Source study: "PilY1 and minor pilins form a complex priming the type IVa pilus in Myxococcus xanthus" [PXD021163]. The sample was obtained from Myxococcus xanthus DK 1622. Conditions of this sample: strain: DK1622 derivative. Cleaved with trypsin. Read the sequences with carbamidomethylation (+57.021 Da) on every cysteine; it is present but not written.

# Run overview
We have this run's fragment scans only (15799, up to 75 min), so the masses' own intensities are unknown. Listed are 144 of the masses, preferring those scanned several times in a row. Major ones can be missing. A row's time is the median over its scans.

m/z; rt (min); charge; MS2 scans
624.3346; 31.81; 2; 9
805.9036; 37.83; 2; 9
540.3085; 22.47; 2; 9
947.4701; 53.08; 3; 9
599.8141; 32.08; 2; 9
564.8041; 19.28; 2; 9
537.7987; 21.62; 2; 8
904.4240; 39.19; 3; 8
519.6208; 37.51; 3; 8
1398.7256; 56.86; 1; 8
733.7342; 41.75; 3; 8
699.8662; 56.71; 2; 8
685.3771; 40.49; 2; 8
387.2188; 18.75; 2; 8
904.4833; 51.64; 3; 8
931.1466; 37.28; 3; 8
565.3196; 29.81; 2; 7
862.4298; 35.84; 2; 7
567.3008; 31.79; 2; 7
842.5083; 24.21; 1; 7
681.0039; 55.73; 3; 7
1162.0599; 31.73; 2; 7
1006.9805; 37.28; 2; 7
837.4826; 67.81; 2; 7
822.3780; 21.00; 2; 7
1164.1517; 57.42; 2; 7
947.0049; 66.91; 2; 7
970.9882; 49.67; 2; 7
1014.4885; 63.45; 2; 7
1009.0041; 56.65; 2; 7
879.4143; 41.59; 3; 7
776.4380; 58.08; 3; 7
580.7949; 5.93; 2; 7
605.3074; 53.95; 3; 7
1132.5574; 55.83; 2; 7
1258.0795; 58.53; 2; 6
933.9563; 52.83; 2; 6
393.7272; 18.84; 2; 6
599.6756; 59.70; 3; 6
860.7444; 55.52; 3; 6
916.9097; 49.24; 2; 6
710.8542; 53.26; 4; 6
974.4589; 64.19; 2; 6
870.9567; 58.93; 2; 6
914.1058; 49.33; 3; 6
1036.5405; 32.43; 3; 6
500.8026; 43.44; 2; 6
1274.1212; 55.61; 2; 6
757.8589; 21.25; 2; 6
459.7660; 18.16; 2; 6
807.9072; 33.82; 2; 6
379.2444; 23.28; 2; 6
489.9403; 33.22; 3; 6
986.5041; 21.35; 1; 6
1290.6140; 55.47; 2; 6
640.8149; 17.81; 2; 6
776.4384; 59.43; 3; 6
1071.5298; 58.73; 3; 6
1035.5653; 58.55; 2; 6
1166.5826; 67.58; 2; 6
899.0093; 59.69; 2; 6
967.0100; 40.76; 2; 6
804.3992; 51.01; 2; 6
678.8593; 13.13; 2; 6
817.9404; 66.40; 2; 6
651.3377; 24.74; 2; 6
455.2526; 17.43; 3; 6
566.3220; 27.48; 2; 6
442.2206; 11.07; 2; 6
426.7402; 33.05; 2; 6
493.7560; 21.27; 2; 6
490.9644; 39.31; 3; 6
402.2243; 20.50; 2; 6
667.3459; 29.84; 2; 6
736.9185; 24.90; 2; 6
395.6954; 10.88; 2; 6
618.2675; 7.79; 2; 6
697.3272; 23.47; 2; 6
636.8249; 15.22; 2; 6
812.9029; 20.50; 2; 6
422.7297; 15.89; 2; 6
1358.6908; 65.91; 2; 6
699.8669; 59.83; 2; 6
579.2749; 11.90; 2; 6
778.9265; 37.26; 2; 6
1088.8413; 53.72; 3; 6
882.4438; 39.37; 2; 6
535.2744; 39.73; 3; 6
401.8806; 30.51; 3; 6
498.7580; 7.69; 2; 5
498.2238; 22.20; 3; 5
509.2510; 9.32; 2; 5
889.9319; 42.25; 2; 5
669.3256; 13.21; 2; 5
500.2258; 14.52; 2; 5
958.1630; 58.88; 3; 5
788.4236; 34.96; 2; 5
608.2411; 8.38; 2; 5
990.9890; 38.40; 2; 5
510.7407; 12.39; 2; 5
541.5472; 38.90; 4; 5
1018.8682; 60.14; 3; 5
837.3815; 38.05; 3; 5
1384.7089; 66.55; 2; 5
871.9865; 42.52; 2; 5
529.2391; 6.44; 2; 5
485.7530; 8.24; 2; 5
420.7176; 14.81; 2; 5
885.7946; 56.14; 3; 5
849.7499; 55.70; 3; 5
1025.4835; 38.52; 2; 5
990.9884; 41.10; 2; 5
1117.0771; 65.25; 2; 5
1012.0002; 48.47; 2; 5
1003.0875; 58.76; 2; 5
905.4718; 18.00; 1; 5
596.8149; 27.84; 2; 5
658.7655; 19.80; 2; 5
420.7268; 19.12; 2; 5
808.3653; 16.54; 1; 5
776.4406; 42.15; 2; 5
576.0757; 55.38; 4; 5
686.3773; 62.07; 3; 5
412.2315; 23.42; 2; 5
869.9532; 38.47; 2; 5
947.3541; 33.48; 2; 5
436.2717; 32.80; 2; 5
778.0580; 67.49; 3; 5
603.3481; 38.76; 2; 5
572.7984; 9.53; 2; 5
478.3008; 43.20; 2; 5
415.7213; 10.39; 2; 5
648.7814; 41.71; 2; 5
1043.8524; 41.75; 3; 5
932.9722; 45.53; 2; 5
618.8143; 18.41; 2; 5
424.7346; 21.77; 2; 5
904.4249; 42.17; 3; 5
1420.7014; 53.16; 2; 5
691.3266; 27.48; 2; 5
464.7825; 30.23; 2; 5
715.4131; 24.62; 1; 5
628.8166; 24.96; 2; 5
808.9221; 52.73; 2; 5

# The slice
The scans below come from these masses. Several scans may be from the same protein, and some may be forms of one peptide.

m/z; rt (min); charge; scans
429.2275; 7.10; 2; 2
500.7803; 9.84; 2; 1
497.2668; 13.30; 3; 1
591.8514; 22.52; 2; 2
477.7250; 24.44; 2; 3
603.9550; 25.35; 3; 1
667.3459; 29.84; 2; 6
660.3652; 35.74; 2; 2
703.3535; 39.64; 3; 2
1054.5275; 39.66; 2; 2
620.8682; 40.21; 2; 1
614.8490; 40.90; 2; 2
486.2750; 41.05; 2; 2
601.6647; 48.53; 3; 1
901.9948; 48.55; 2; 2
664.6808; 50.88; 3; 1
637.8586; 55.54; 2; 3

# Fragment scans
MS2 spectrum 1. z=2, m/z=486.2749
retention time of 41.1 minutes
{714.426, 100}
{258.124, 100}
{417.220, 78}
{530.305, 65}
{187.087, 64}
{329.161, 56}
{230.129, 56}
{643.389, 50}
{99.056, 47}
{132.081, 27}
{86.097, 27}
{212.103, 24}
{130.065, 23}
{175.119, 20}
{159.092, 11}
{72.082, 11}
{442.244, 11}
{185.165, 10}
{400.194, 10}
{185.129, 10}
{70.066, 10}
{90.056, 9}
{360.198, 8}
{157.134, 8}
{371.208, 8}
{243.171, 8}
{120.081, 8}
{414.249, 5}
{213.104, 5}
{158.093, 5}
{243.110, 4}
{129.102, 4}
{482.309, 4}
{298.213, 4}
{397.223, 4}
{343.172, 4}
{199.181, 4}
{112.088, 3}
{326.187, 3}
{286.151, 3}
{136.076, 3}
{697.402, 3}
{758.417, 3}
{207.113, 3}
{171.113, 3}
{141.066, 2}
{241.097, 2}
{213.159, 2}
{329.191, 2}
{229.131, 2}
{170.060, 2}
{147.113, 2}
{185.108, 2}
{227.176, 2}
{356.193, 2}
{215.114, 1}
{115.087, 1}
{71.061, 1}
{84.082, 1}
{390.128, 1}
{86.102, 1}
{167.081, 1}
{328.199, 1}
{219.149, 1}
Best match: AWALLGGGAR
Assignment confidence: 99%
Fragment assignments: 86.097 (imm(L/I)), 112.088 (imm(R-NH3)), 157.134 (AL-CO internal), 158.093 (y1-NH3), 159.092 (imm(W)), 171.113 (LG internal), 175.119 (y1), 185.129 (AL internal), 199.181 (LL-CO internal), 227.176 (LL internal), 229.131 (y2-NH3), 230.129 (a2), 243.110 (GGGA internal), 258.124 (b2), 286.151 (y3-NH3), 298.213 (ALL internal), 329.161 (b3), 343.172 (y4-NH3), 360.198 (y4), 371.208 (WAL internal), 400.194 (y5-NH3), 414.249 (a4), 417.220 (y5), 442.244 (b4), 530.305 (y6), 643.389 (y7), 697.402 (y8-NH3), 714.426 (y8)

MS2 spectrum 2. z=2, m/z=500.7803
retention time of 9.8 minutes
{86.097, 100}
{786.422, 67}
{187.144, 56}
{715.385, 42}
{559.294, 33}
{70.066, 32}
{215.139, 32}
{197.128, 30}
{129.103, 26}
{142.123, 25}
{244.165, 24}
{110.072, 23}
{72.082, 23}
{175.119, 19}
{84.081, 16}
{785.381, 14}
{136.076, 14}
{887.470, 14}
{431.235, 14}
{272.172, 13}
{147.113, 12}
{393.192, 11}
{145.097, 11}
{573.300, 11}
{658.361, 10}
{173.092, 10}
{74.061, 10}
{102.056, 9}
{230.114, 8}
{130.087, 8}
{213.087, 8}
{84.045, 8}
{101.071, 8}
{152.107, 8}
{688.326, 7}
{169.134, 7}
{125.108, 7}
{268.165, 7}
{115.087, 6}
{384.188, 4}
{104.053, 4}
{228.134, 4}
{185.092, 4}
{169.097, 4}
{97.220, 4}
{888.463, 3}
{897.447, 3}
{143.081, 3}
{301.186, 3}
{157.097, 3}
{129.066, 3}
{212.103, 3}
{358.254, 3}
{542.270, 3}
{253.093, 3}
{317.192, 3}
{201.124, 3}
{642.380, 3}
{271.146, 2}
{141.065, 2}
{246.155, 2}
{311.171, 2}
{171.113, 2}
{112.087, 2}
Best match: LTAGVQNAAR
Assignment confidence: 99%
Fragment assignments: 72.082 (imm(V)), 74.061 (imm(T)), 84.045 (imm(Q-NH3)), 86.097 (imm(L/I)), 101.071 (imm(Q)), 112.087 (imm(R-NH3)), 115.087 (AA-CO internal), 129.066 (AG internal), 129.103 (GV-CO internal), 143.081 (AA internal), 145.097 (TA-CO internal), 157.097 (GV internal), 173.092 (TA internal), 175.119 (y1), 187.144 (a2), 197.128 (b2-H2O), 212.103 (TAG-H2O internal), 215.139 (b2), 228.134 (VQ internal), 230.114 (TAG internal), 246.155 (y2), 268.165 (b3-H2O), 317.192 (y3), 431.235 (y4), 542.270 (y5-NH3), 559.294 (y5), 658.361 (y6), 715.385 (y7), 786.422 (y8), 887.470 (y9)

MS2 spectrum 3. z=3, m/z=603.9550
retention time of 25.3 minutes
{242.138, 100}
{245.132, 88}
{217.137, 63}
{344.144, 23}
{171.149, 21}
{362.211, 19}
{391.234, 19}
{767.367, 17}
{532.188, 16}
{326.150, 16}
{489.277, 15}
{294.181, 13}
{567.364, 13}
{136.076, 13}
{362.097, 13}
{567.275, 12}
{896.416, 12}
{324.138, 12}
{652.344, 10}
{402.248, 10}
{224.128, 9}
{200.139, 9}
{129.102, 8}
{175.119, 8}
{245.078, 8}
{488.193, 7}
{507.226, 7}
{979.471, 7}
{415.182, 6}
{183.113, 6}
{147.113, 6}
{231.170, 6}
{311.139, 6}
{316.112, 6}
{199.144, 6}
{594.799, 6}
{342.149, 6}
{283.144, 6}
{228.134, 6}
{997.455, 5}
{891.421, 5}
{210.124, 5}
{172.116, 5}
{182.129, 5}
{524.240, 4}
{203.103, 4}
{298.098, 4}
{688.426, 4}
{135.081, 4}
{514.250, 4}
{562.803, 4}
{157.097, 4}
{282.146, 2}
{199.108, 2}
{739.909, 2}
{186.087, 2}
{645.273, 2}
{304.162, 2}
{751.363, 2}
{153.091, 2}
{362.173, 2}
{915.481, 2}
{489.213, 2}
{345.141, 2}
Best match: VVDEAPTTTEDYSGGLR
Assignment confidence: 50%
Not ruled out: VVDEAPTTTEDYSGGIR (prob. 50%)
Fragment assignments (first sequence): 136.076 (imm(Y)), 171.149 (a2), 175.119 (y1), 199.144 (b2), 402.248 (y4), 489.277 (y5), 514.250 (b5), 652.344 (y6), 767.367 (y7), 896.416 (y8), 997.455 (y9)

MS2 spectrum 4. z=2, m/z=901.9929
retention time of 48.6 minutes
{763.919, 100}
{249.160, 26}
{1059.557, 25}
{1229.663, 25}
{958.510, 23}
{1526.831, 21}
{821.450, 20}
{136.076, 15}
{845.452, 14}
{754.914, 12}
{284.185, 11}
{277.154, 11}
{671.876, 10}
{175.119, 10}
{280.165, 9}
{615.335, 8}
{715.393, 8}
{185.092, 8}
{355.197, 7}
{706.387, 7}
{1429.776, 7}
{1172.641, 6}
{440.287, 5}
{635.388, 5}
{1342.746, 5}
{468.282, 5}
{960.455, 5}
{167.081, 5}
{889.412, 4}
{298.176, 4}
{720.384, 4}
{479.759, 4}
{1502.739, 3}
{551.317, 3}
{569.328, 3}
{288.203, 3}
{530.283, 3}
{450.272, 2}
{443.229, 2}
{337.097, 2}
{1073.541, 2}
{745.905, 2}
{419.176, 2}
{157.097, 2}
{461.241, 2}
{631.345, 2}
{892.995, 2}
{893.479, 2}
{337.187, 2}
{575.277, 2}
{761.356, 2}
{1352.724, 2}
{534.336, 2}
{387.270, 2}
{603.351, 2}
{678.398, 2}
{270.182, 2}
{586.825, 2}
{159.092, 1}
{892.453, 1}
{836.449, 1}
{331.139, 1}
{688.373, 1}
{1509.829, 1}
Best match: IYPSLGLTHGETFVLR
Assignment confidence: 99%
Fragment assignments: 136.076 (imm(Y)), 157.097 (PS-CO internal), 167.081 (PS-H2O internal), 175.119 (y1), 185.092 (PS internal), 249.160 (a2), 277.154 (b2), 280.165 (PSL-H2O internal), 288.203 (y2), 298.176 (PSL internal), 355.197 (PSLG internal), 387.270 (y3), 443.229 (b4-H2O), 461.241 (b4), 468.282 (PSLGL internal), 479.759 (y8++), 530.283 (y9++), 534.336 (y4), 569.328 (PSLGLT internal), 586.825 (y10++), 603.351 (a6), 615.335 (y11++), 631.345 (b6), 635.388 (y5), 671.876 (y12++), 706.387 (y13-H2O++), 715.393 (y13++), 754.914 (y14-H2O++), 763.919 (y14++), 821.450 (y7), 836.449 (y15-H2O++), 845.452 (y15++), 892.995 (parent-H2O++), 893.479 (parent-NH3++), 958.510 (y8), 1059.557 (y9), 1172.641 (y10), 1229.663 (y11), 1342.746 (y12), 1429.776 (y13), 1526.831 (y14)

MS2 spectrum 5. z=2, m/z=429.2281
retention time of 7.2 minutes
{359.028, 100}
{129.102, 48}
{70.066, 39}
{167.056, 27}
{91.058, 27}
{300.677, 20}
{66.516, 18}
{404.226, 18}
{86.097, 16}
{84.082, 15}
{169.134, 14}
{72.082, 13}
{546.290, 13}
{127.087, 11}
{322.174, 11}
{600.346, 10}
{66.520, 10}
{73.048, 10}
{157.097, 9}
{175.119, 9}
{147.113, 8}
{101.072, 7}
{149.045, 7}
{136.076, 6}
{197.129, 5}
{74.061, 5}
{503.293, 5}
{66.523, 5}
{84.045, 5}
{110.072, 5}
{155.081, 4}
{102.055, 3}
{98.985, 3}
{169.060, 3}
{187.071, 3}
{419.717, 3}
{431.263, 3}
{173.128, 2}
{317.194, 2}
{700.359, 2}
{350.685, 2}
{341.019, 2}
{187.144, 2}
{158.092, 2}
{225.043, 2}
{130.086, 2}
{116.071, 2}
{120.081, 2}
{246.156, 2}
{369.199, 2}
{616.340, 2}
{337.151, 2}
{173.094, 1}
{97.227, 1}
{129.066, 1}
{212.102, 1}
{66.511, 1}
Best match: EGAPVSAAR
Assignment confidence: 99%
Fragment assignments: 70.066 (imm(P)), 72.082 (imm(V)), 84.045 (imm(E-H2O)), 102.055 (a1), 158.092 (y1-NH3), 169.060 (b2-H2O), 175.119 (y1), 187.071 (b2), 246.156 (y2), 300.677 (y6++), 317.194 (y3), 337.151 (b4-H2O), 404.226 (y4), 503.293 (y5), 600.346 (y6)

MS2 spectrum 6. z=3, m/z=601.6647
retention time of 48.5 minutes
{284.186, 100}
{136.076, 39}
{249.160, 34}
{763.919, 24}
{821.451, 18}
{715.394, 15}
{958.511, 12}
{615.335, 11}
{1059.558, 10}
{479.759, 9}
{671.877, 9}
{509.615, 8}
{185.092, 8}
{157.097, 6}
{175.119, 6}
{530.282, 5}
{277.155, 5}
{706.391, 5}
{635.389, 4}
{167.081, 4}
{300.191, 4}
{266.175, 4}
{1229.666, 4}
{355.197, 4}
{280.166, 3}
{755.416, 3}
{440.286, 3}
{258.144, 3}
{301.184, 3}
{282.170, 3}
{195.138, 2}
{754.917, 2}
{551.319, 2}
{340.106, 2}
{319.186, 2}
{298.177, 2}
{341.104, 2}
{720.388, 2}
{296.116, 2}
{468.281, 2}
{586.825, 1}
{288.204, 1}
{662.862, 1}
The same neutral mass as scan 4, in a different charge state and at about the same time. The peaks in common include scan 4's y9, y9++, y10++, y11, y11++, y12++, y13++ and y14++.
Best match: IYPSLGLTHGETFVLR
Assignment confidence: 99%
Fragment assignments: 136.076 (imm(Y)), 157.097 (PS-CO internal), 167.081 (PS-H2O internal), 175.119 (y1), 185.092 (PS internal), 249.160 (a2), 258.144 (SLG internal), 277.155 (b2), 280.166 (PSL-H2O internal), 288.204 (y2), 298.177 (PSL internal), 355.197 (PSLG internal), 468.281 (PSLGL internal), 479.759 (y8++), 509.615 (y14+++), 530.282 (y9++), 586.825 (y10++), 615.335 (y11++), 635.389 (y5), 671.877 (y12++), 706.391 (y13-H2O++), 715.394 (y13++), 754.917 (y14-H2O++), 755.416 (y14-H2O++ 13C), 763.919 (y14++), 821.451 (y7), 958.511 (y8), 1059.558 (y9), 1229.666 (y11)

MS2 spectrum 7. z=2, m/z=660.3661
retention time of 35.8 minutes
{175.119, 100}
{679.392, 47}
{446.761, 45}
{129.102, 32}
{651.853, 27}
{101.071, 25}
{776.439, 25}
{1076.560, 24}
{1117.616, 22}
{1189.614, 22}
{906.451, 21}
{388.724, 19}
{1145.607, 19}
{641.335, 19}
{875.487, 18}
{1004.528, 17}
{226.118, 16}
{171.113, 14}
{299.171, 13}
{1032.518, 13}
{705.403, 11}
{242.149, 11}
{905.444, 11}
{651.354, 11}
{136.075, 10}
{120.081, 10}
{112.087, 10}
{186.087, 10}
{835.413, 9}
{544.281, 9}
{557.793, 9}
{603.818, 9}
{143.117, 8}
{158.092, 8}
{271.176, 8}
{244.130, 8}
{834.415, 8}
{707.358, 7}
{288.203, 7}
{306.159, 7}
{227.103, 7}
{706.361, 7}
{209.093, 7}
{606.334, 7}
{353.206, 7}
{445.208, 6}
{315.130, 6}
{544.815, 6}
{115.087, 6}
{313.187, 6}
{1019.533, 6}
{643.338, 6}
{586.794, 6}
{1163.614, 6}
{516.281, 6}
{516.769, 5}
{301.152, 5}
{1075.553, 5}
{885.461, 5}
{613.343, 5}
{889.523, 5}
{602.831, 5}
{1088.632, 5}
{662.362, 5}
Best match: IGQEGRPFFLR
Assignment confidence: 99%
Fragment assignments: 101.071 (imm(Q)), 112.087 (imm(R-NH3)), 120.081 (imm(F)), 143.117 (a2), 158.092 (y1-NH3), 171.113 (b2), 175.119 (y1), 186.087 (GQ internal), 271.176 (a3), 288.203 (y2), 299.171 (b3), 315.130 (GQE internal), 446.761 (y7++), 516.769 (b9++), 603.818 (y10++), 613.343 (a6), 641.335 (b6), 651.354 (parent-H2O++), 651.853 (parent-NH3++), 662.362 (y5-NH3), 679.392 (y5), 875.487 (y7-NH3), 885.461 (b8), 1004.528 (y8-NH3), 1032.518 (b9), 1117.616 (a10), 1145.607 (b10), 1189.614 (y10-NH3)

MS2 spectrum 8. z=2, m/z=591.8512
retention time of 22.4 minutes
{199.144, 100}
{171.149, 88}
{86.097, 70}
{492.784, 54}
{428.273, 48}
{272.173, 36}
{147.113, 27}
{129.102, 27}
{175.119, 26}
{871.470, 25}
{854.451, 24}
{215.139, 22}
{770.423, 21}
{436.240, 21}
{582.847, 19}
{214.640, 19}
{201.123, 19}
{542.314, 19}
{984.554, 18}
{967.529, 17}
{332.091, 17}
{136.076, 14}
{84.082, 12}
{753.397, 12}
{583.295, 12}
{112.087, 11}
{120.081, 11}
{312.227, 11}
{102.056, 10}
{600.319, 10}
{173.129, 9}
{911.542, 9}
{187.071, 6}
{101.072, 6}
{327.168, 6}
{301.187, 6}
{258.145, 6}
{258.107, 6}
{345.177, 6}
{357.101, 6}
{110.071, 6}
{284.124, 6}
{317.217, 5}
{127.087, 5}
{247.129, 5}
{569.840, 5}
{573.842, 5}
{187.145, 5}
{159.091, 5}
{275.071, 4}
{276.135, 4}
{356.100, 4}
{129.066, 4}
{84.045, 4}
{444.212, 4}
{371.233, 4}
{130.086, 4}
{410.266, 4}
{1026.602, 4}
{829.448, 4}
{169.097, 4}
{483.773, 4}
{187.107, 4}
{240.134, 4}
Best match: VVLTGLGDRPR
Assignment confidence: 99%
Fragment assignments: 86.097 (imm(L/I)), 112.087 (imm(R-NH3)), 171.149 (a2), 175.119 (y1), 187.145 (LT-CO internal), 199.144 (b2), 215.139 (LT internal), 272.173 (y2), 312.227 (b3), 428.273 (y3), 436.240 (y8++), 483.773 (y9-H2O++), 492.784 (y9++), 542.314 (y10++), 582.847 (parent-H2O++), 583.295 (y5-NH3), 600.319 (y5), 753.397 (y7-NH3), 770.423 (y7), 854.451 (y8-NH3), 871.470 (y8), 911.542 (b9), 967.529 (y9-NH3), 984.554 (y9)

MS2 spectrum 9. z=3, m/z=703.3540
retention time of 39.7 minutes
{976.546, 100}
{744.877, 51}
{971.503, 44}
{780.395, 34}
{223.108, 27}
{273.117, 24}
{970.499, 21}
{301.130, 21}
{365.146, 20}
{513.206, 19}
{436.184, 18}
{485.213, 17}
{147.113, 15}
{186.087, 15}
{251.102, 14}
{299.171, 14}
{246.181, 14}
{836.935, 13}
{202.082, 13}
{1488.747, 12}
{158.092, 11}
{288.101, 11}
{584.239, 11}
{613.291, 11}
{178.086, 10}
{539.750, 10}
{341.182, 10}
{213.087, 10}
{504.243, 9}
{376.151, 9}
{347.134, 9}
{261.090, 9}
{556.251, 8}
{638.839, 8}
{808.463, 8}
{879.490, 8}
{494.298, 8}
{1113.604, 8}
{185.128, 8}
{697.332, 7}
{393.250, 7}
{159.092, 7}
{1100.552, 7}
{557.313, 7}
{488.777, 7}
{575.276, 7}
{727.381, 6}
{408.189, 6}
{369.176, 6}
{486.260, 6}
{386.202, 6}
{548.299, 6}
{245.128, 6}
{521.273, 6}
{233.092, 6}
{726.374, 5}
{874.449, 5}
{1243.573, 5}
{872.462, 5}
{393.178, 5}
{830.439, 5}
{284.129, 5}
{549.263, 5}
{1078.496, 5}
Best match: YSNALAPDYHPAGGSLTFVK
Assignment confidence: 99%
Fragment assignments: 147.113 (y1), 158.092 (NA-CO internal), 185.128 (AL internal), 186.087 (NA internal), 202.082 (SN internal), 213.087 (PD internal), 223.108 (a2), 233.092 (b2-H2O), 246.181 (y2), 251.102 (b2), 273.117 (SNA internal), 299.171 (NAL internal), 301.130 (YH internal), 347.134 (b3-H2O), 365.146 (b3), 376.151 (PDY internal), 386.202 (SNAL internal), 393.250 (y3), 408.189 (a4), 436.184 (b4), 488.777 (y10++), 494.298 (y4), 513.206 (PDYH internal), 521.273 (a5), 548.299 (y11-H2O++), 549.263 (b5), 638.839 (y12++), 744.877 (y14++), 780.395 (y15++), 808.463 (y8), 836.935 (y16++), 872.462 (y17++), 879.490 (y9), 976.546 (y10), 1113.604 (y11), 1488.747 (y14)

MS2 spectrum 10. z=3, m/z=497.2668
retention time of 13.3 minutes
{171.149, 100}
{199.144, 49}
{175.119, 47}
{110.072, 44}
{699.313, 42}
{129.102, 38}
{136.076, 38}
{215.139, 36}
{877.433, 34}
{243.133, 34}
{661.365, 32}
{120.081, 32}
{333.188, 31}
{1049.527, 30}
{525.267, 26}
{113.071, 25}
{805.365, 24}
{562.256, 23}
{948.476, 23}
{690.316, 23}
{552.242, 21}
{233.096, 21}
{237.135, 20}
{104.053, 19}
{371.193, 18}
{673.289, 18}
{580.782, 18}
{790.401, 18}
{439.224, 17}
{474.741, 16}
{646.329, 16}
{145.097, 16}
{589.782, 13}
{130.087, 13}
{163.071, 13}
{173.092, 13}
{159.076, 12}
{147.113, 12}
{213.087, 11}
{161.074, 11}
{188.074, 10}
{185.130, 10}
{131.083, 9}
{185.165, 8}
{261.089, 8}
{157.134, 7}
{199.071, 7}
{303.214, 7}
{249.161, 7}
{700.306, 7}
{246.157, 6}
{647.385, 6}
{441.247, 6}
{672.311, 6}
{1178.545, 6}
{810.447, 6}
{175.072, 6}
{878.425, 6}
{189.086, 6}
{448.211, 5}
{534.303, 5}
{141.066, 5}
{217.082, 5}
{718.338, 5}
Best match: VVIETASEGSDVKR
Assignment confidence: 99%
Fragment assignments: 171.149 (a2), 175.119 (y1), 199.144 (b2), 303.214 (y2), 439.224 (y8++), 474.741 (y9++), 525.267 (y10++), 580.782 (y11-H2O++), 589.782 (y11++), 646.329 (y12++), 661.365 (y6), 790.401 (y7), 877.433 (y8), 948.476 (y9), 1049.527 (y10), 1178.545 (y11)

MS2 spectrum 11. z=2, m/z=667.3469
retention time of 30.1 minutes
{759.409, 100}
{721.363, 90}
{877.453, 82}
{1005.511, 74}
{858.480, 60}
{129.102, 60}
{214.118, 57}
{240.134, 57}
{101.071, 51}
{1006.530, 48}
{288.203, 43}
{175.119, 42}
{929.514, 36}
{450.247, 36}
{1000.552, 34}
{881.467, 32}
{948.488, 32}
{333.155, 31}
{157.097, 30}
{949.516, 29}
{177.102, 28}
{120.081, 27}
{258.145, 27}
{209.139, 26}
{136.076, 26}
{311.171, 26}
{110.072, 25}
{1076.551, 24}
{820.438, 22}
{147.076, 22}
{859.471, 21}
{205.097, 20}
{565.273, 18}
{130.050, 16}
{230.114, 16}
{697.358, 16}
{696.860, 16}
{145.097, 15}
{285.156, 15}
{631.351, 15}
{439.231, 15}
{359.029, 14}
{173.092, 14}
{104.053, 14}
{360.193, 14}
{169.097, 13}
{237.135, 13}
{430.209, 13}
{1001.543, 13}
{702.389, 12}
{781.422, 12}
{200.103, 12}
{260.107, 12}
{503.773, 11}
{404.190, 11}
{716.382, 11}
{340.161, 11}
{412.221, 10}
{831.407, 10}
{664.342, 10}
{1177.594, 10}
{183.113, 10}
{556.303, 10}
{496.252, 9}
Best match: GVTAGAGVGVDFQR
Assignment confidence: 99%
Fragment assignments: 101.071 (imm(Q)), 120.081 (imm(F)), 129.102 (a2), 157.097 (b2), 175.119 (y1), 200.103 (AGA internal), 214.118 (GVG internal), 230.114 (TAG internal), 240.134 (b3-H2O), 258.145 (b3), 285.156 (GAGV internal), 311.171 (b4-H2O), 439.231 (y8++), 450.247 (y3), 496.252 (b7-H2O), 565.273 (y4), 664.342 (y5), 721.363 (y6), 820.438 (y7), 877.453 (y8), 948.488 (y9), 1005.511 (y10), 1076.551 (y11), 1177.594 (y12)

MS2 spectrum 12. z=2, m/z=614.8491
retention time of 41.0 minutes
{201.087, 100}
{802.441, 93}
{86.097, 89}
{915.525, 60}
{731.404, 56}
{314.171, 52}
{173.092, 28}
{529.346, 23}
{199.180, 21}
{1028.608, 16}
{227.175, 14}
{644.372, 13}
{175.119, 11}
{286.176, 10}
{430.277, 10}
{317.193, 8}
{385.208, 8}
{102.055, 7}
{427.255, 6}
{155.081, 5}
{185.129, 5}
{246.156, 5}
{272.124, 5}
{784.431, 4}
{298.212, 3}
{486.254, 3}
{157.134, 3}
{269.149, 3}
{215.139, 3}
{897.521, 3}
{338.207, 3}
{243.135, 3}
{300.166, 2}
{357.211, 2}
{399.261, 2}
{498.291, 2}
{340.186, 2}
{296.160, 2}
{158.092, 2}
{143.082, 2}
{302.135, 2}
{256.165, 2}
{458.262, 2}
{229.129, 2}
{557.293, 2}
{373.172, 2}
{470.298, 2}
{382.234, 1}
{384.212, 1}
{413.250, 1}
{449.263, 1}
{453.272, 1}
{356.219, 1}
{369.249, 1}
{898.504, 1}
Best match: AEILASDVLAAR
Assignment confidence: 99%
Fragment assignments: 86.097 (imm(L/I)), 102.055 (imm(E)), 143.082 (AA internal), 157.134 (LA-CO internal), 158.092 (y1-NH3), 173.092 (a2), 175.119 (y1), 185.129 (LA internal), 199.180 (IL-CO internal), 201.087 (b2), 215.139 (EI-CO internal), 227.175 (IL internal), 229.129 (y2-NH3), 243.135 (EI internal), 246.156 (y2), 256.165 (LAA internal), 286.176 (a3), 296.160 (b3-H2O), 298.212 (ILA internal), 300.166 (y3-NH3), 302.135 (SDV internal), 314.171 (b3), 317.193 (y3), 338.207 (EIL-H2O internal), 356.219 (EIL internal), 373.172 (ASDV internal), 399.261 (a4), 413.250 (y4-NH3), 427.255 (b4), 430.277 (y4), 449.263 (y9-H2O++), 458.262 (y9++), 470.298 (a5), 498.291 (b5), 529.346 (y5), 644.372 (y6), 731.404 (y7), 784.431 (y8-H2O), 802.441 (y8), 897.521 (y9-H2O), 898.504 (y9-NH3), 915.525 (y9), 1028.608 (y10)

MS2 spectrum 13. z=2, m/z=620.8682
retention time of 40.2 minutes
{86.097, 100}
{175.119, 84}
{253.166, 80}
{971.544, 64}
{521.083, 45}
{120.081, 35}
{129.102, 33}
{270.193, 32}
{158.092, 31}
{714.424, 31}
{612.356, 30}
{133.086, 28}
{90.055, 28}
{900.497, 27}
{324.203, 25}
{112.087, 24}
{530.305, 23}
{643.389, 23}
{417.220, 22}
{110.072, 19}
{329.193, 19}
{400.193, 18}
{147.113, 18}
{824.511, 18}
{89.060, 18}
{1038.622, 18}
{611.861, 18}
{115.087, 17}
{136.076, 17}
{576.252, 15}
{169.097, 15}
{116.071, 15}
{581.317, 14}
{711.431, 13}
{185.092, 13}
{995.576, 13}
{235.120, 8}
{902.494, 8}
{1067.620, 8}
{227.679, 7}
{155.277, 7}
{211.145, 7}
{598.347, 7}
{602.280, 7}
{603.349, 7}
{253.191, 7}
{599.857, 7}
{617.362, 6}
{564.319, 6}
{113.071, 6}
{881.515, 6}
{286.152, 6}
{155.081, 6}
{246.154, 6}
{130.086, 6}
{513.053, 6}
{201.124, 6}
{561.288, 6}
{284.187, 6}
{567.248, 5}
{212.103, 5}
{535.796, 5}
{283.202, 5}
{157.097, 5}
Relative to scan 1, this peptide measures about 269.19 Da heavier. Shared peaks include scan 1's y1, y5, y6, y7 and y8. Moved by the same mass: that scan's b3 to 598.347 (b5 here), b4 to 711.431 (b6 here).
Best match: LRAWALLGGGAR
Assignment confidence: 99%
Fragment assignments: 86.097 (imm(L/I)), 112.087 (imm(R-NH3)), 158.092 (y1-NH3), 175.119 (y1), 246.154 (y2), 253.166 (b2-NH3), 270.193 (b2), 286.152 (y3-NH3), 324.203 (b3-NH3), 400.193 (y5-NH3), 417.220 (y5), 530.305 (y6), 564.319 (y11++), 581.317 (b5-NH3), 598.347 (b5), 611.861 (parent-H2O++), 612.356 (parent-NH3++), 643.389 (y7), 711.431 (b6), 714.424 (y8), 824.511 (b7), 900.497 (y9), 971.544 (y10), 995.576 (b10)

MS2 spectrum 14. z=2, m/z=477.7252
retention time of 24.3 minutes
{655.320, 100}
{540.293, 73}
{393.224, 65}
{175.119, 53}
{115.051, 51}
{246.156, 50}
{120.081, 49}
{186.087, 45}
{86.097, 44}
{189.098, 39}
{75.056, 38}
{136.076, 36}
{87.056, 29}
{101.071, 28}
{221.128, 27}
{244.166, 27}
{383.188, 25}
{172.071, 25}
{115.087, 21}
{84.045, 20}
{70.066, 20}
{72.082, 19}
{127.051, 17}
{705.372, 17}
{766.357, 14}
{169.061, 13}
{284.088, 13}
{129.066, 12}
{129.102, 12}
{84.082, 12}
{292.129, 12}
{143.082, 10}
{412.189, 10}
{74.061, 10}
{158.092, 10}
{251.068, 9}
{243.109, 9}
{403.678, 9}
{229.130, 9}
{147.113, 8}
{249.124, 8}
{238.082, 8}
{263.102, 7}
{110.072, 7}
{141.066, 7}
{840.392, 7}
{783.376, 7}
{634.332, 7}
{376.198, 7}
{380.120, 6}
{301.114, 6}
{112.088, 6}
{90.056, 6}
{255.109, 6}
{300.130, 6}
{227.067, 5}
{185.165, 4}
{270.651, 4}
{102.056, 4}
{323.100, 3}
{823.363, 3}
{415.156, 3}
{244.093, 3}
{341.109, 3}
Best match: GGGQDFFAR
Assignment confidence: 99%
Fragment assignments: 84.045 (imm(Q-NH3)), 87.056 (a2), 101.071 (imm(Q)), 112.088 (imm(R-NH3)), 115.051 (b2), 120.081 (imm(F)), 158.092 (y1-NH3), 172.071 (b3), 175.119 (y1), 186.087 (GQ internal), 229.130 (y2-NH3), 243.109 (GGQ internal), 244.093 (QD internal), 246.156 (y2), 263.102 (DF internal), 270.651 (y4++), 300.130 (b4), 301.114 (GQD internal), 376.198 (y3-NH3), 383.188 (y6-H2O++), 393.224 (y3), 412.189 (y7-NH3++), 415.156 (b5), 540.293 (y4), 655.320 (y5), 766.357 (y6-NH3), 783.376 (y6), 840.392 (y7)

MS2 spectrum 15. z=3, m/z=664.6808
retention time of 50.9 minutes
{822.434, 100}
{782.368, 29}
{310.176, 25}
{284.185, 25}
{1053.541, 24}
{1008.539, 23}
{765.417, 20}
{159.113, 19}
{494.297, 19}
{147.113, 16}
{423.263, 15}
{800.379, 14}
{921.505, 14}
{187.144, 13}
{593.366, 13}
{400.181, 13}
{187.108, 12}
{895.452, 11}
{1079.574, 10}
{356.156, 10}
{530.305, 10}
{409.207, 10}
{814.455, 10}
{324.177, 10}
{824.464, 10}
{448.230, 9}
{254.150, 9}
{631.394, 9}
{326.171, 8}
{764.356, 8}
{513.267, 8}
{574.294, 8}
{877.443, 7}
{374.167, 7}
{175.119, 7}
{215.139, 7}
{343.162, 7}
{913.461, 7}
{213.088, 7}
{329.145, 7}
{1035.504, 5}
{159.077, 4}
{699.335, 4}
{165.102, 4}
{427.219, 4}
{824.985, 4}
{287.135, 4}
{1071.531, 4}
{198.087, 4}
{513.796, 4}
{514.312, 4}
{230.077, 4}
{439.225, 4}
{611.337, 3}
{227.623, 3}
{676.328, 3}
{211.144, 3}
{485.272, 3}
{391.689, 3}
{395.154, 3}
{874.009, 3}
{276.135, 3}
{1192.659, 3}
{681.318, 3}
Best match: AGGTSPDLTLASVGGDVALYK
Assignment confidence: 99%
Fragment assignments: 147.113 (y1), 159.077 (GT internal), 159.113 (SV-CO internal), 187.108 (SV internal), 187.144 (LT-CO internal), 213.088 (PD internal), 215.139 (LT internal), 230.077 (GGD internal), 287.135 (b4), 310.176 (y2), 326.171 (PDL internal), 329.145 (VGGD internal), 343.162 (GTSP internal), 356.156 (b5-H2O), 374.167 (b5), 423.263 (y3), 427.219 (PDLT internal), 494.297 (y4), 593.366 (y5), 611.337 (PDLTLA internal), 681.318 (b8-H2O), 699.335 (b8), 765.417 (y7), 782.368 (b9-H2O), 800.379 (b9), 822.434 (y8), 895.452 (b10-H2O), 913.461 (b10), 921.505 (y9), 1008.539 (y10), 1071.531 (b12), 1079.574 (y11), 1192.659 (y12)

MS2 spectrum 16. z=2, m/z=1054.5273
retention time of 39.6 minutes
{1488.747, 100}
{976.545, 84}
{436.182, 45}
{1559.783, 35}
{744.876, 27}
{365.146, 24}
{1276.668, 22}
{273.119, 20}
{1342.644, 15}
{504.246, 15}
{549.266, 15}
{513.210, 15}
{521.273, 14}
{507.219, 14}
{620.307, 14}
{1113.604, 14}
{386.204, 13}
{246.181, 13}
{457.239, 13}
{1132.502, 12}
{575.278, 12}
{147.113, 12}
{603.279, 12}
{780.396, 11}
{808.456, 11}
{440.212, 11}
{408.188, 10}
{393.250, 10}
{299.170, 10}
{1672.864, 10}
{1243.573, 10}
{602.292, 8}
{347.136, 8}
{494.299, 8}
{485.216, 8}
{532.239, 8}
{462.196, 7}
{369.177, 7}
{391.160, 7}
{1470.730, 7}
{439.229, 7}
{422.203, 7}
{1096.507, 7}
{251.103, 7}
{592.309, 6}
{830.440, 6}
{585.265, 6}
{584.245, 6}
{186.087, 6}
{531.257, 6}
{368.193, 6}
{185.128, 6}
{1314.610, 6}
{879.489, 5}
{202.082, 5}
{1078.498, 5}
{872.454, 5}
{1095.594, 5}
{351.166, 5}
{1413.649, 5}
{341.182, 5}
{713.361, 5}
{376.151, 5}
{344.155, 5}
The same neutral mass as scan 9, in a different charge state and at about the same time. The peaks in common include scan 9's y8, y9, y10, y11, y14, y14++, y15++ and y17++.
Best match: YSNALAPDYHPAGGSLTFVK
Assignment confidence: 99%
Fragment assignments: 147.113 (y1), 185.128 (AL internal), 186.087 (NA internal), 202.082 (SN internal), 246.181 (y2), 251.103 (b2), 273.119 (SNA internal), 299.170 (NAL internal), 347.136 (b3-H2O), 365.146 (b3), 376.151 (PDY internal), 386.204 (SNAL internal), 393.250 (y3), 408.188 (a4), 436.182 (b4), 494.299 (y4), 513.210 (PDYH internal), 521.273 (a5), 531.257 (b5-H2O), 532.239 (b5-NH3), 549.266 (b5), 592.309 (a6), 602.292 (b6-H2O), 603.279 (b6-NH3), 620.307 (b6), 744.876 (y14++), 780.396 (y15++), 808.456 (y8), 872.454 (y17++), 879.489 (y9), 976.545 (y10), 1095.594 (y11-H2O), 1113.604 (y11), 1132.502 (b10), 1276.668 (y12), 1470.730 (y14-H2O), 1488.747 (y14), 1559.783 (y15), 1672.864 (y16)

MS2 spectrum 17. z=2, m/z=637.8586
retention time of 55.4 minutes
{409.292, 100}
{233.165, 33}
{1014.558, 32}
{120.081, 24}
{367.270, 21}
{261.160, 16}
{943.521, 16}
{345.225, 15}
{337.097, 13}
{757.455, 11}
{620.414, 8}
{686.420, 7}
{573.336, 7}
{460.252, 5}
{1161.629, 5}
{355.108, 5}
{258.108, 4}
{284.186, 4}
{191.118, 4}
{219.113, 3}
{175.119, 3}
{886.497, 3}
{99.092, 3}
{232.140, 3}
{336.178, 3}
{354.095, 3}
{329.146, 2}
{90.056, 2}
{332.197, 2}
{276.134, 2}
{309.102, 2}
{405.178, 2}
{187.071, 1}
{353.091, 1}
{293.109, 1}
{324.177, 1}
Best match: IFAGEALLDIGR
Assignment confidence: 99%
Fragment assignments: 120.081 (imm(F)), 175.119 (y1), 187.071 (GE internal), 191.118 (FA-CO internal), 219.113 (FA internal), 232.140 (y2), 233.165 (a2), 258.108 (AGE internal), 261.160 (b2), 276.134 (FAG internal), 329.146 (AGEA internal), 332.197 (b3), 345.225 (y3), 405.178 (FAGE internal), 460.252 (y4), 573.336 (y5), 686.420 (y6), 757.455 (y7), 886.497 (y8), 943.521 (y9), 1014.558 (y10), 1161.629 (y11)

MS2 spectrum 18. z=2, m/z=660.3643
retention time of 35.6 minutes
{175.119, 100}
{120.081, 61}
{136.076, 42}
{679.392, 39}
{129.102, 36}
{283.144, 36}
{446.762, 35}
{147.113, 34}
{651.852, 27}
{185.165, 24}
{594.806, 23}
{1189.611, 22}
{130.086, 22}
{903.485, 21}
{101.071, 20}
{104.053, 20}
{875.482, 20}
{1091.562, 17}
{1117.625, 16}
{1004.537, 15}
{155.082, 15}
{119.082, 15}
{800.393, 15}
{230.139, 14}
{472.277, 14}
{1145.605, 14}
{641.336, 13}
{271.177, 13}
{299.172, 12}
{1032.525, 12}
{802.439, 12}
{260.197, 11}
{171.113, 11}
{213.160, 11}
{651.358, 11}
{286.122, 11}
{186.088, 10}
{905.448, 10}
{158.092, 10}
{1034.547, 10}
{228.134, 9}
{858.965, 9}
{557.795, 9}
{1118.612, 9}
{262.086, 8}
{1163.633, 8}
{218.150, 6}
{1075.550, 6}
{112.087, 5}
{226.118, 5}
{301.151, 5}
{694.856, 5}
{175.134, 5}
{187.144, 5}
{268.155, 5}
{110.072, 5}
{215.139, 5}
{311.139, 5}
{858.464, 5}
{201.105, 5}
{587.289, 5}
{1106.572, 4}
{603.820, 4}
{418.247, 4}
The same precursor as scan 7 and at about the same time. Shared peaks include scan 7's b3, b6, b9, b10, y1, y5, y7++ and y10++.
Best match: IGQEGRPFFLR
Assignment confidence: 99%
Fragment assignments: 101.071 (imm(Q)), 112.087 (imm(R-NH3)), 120.081 (imm(F)), 158.092 (y1-NH3), 171.113 (b2), 175.119 (y1), 186.088 (GQ internal), 271.177 (a3), 299.172 (b3), 418.247 (y6++), 446.762 (y7++), 603.820 (y10++), 641.336 (b6), 651.358 (parent-H2O++), 651.852 (parent-NH3++), 679.392 (y5), 875.482 (y7-NH3), 1004.537 (y8-NH3), 1032.525 (b9), 1145.605 (b10), 1189.611 (y10-NH3)

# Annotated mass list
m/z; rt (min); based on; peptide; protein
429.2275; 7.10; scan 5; EGAPVSAAR; Uncharacterized protein (Q1CXK5)
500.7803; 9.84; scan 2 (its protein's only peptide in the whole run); LTAGVQNAAR; FruC protein (Q1D7Q7) (rests on one peptide)
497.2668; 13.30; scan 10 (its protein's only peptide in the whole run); VVIETASEGSDVKR; FHA domain/tetratricopeptide repeat protein (Q1D9D4) (rests on one peptide)
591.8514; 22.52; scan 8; VVLTGLGDRPR; Uncharacterized protein (Q1CXK5)
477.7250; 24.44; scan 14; GGGQDFFAR; Uncharacterized protein (Q1CXK5)
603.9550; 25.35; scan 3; VVDEAPTTTEDYSGGLR (I or L uncertain); Uncharacterized protein (Q1CXK5)
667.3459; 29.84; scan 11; GVTAGAGVGVDFQR; Uncharacterized protein (Q1CXK5)
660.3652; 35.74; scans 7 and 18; IGQEGRPFFLR; Uncharacterized protein (Q1CXK5)
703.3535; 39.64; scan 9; YSNALAPDYHPAGGSLTFVK; Uncharacterized protein (Q1CXK5)
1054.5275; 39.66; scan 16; YSNALAPDYHPAGGSLTFVK; Uncharacterized protein (Q1CXK5)
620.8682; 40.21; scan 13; LRAWALLGGGAR; Uncharacterized protein (Q1CXK5)
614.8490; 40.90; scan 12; AEILASDVLAAR; Uncharacterized protein (Q1CXK5)
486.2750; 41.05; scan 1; AWALLGGGAR; Uncharacterized protein (Q1CXK5)
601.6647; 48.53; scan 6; IYPSLGLTHGETFVLR; Uncharacterized protein (Q1CXK5)
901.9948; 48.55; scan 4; IYPSLGLTHGETFVLR; Uncharacterized protein (Q1CXK5)
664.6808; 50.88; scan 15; AGGTSPDLTLASVGGDVALYK; Uncharacterized protein (Q1CXK5)
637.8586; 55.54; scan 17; IFAGEALLDIGR; Uncharacterized protein (Q1CXK5)

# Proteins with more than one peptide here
- Scans 1, 3, 4, 5, 6, 7, 8, 9, 11, 12, 13, 14, 15, 16, 17 and 18: 13 peptides of Uncharacterized protein (MXAN_6751, Q1CXK5). These scans cover residues 38-46, 82-106, 115-131, 150-160, 178-197, 202-225, 250-270, 274-285, 411-421 and 457-470 of its 470 residues.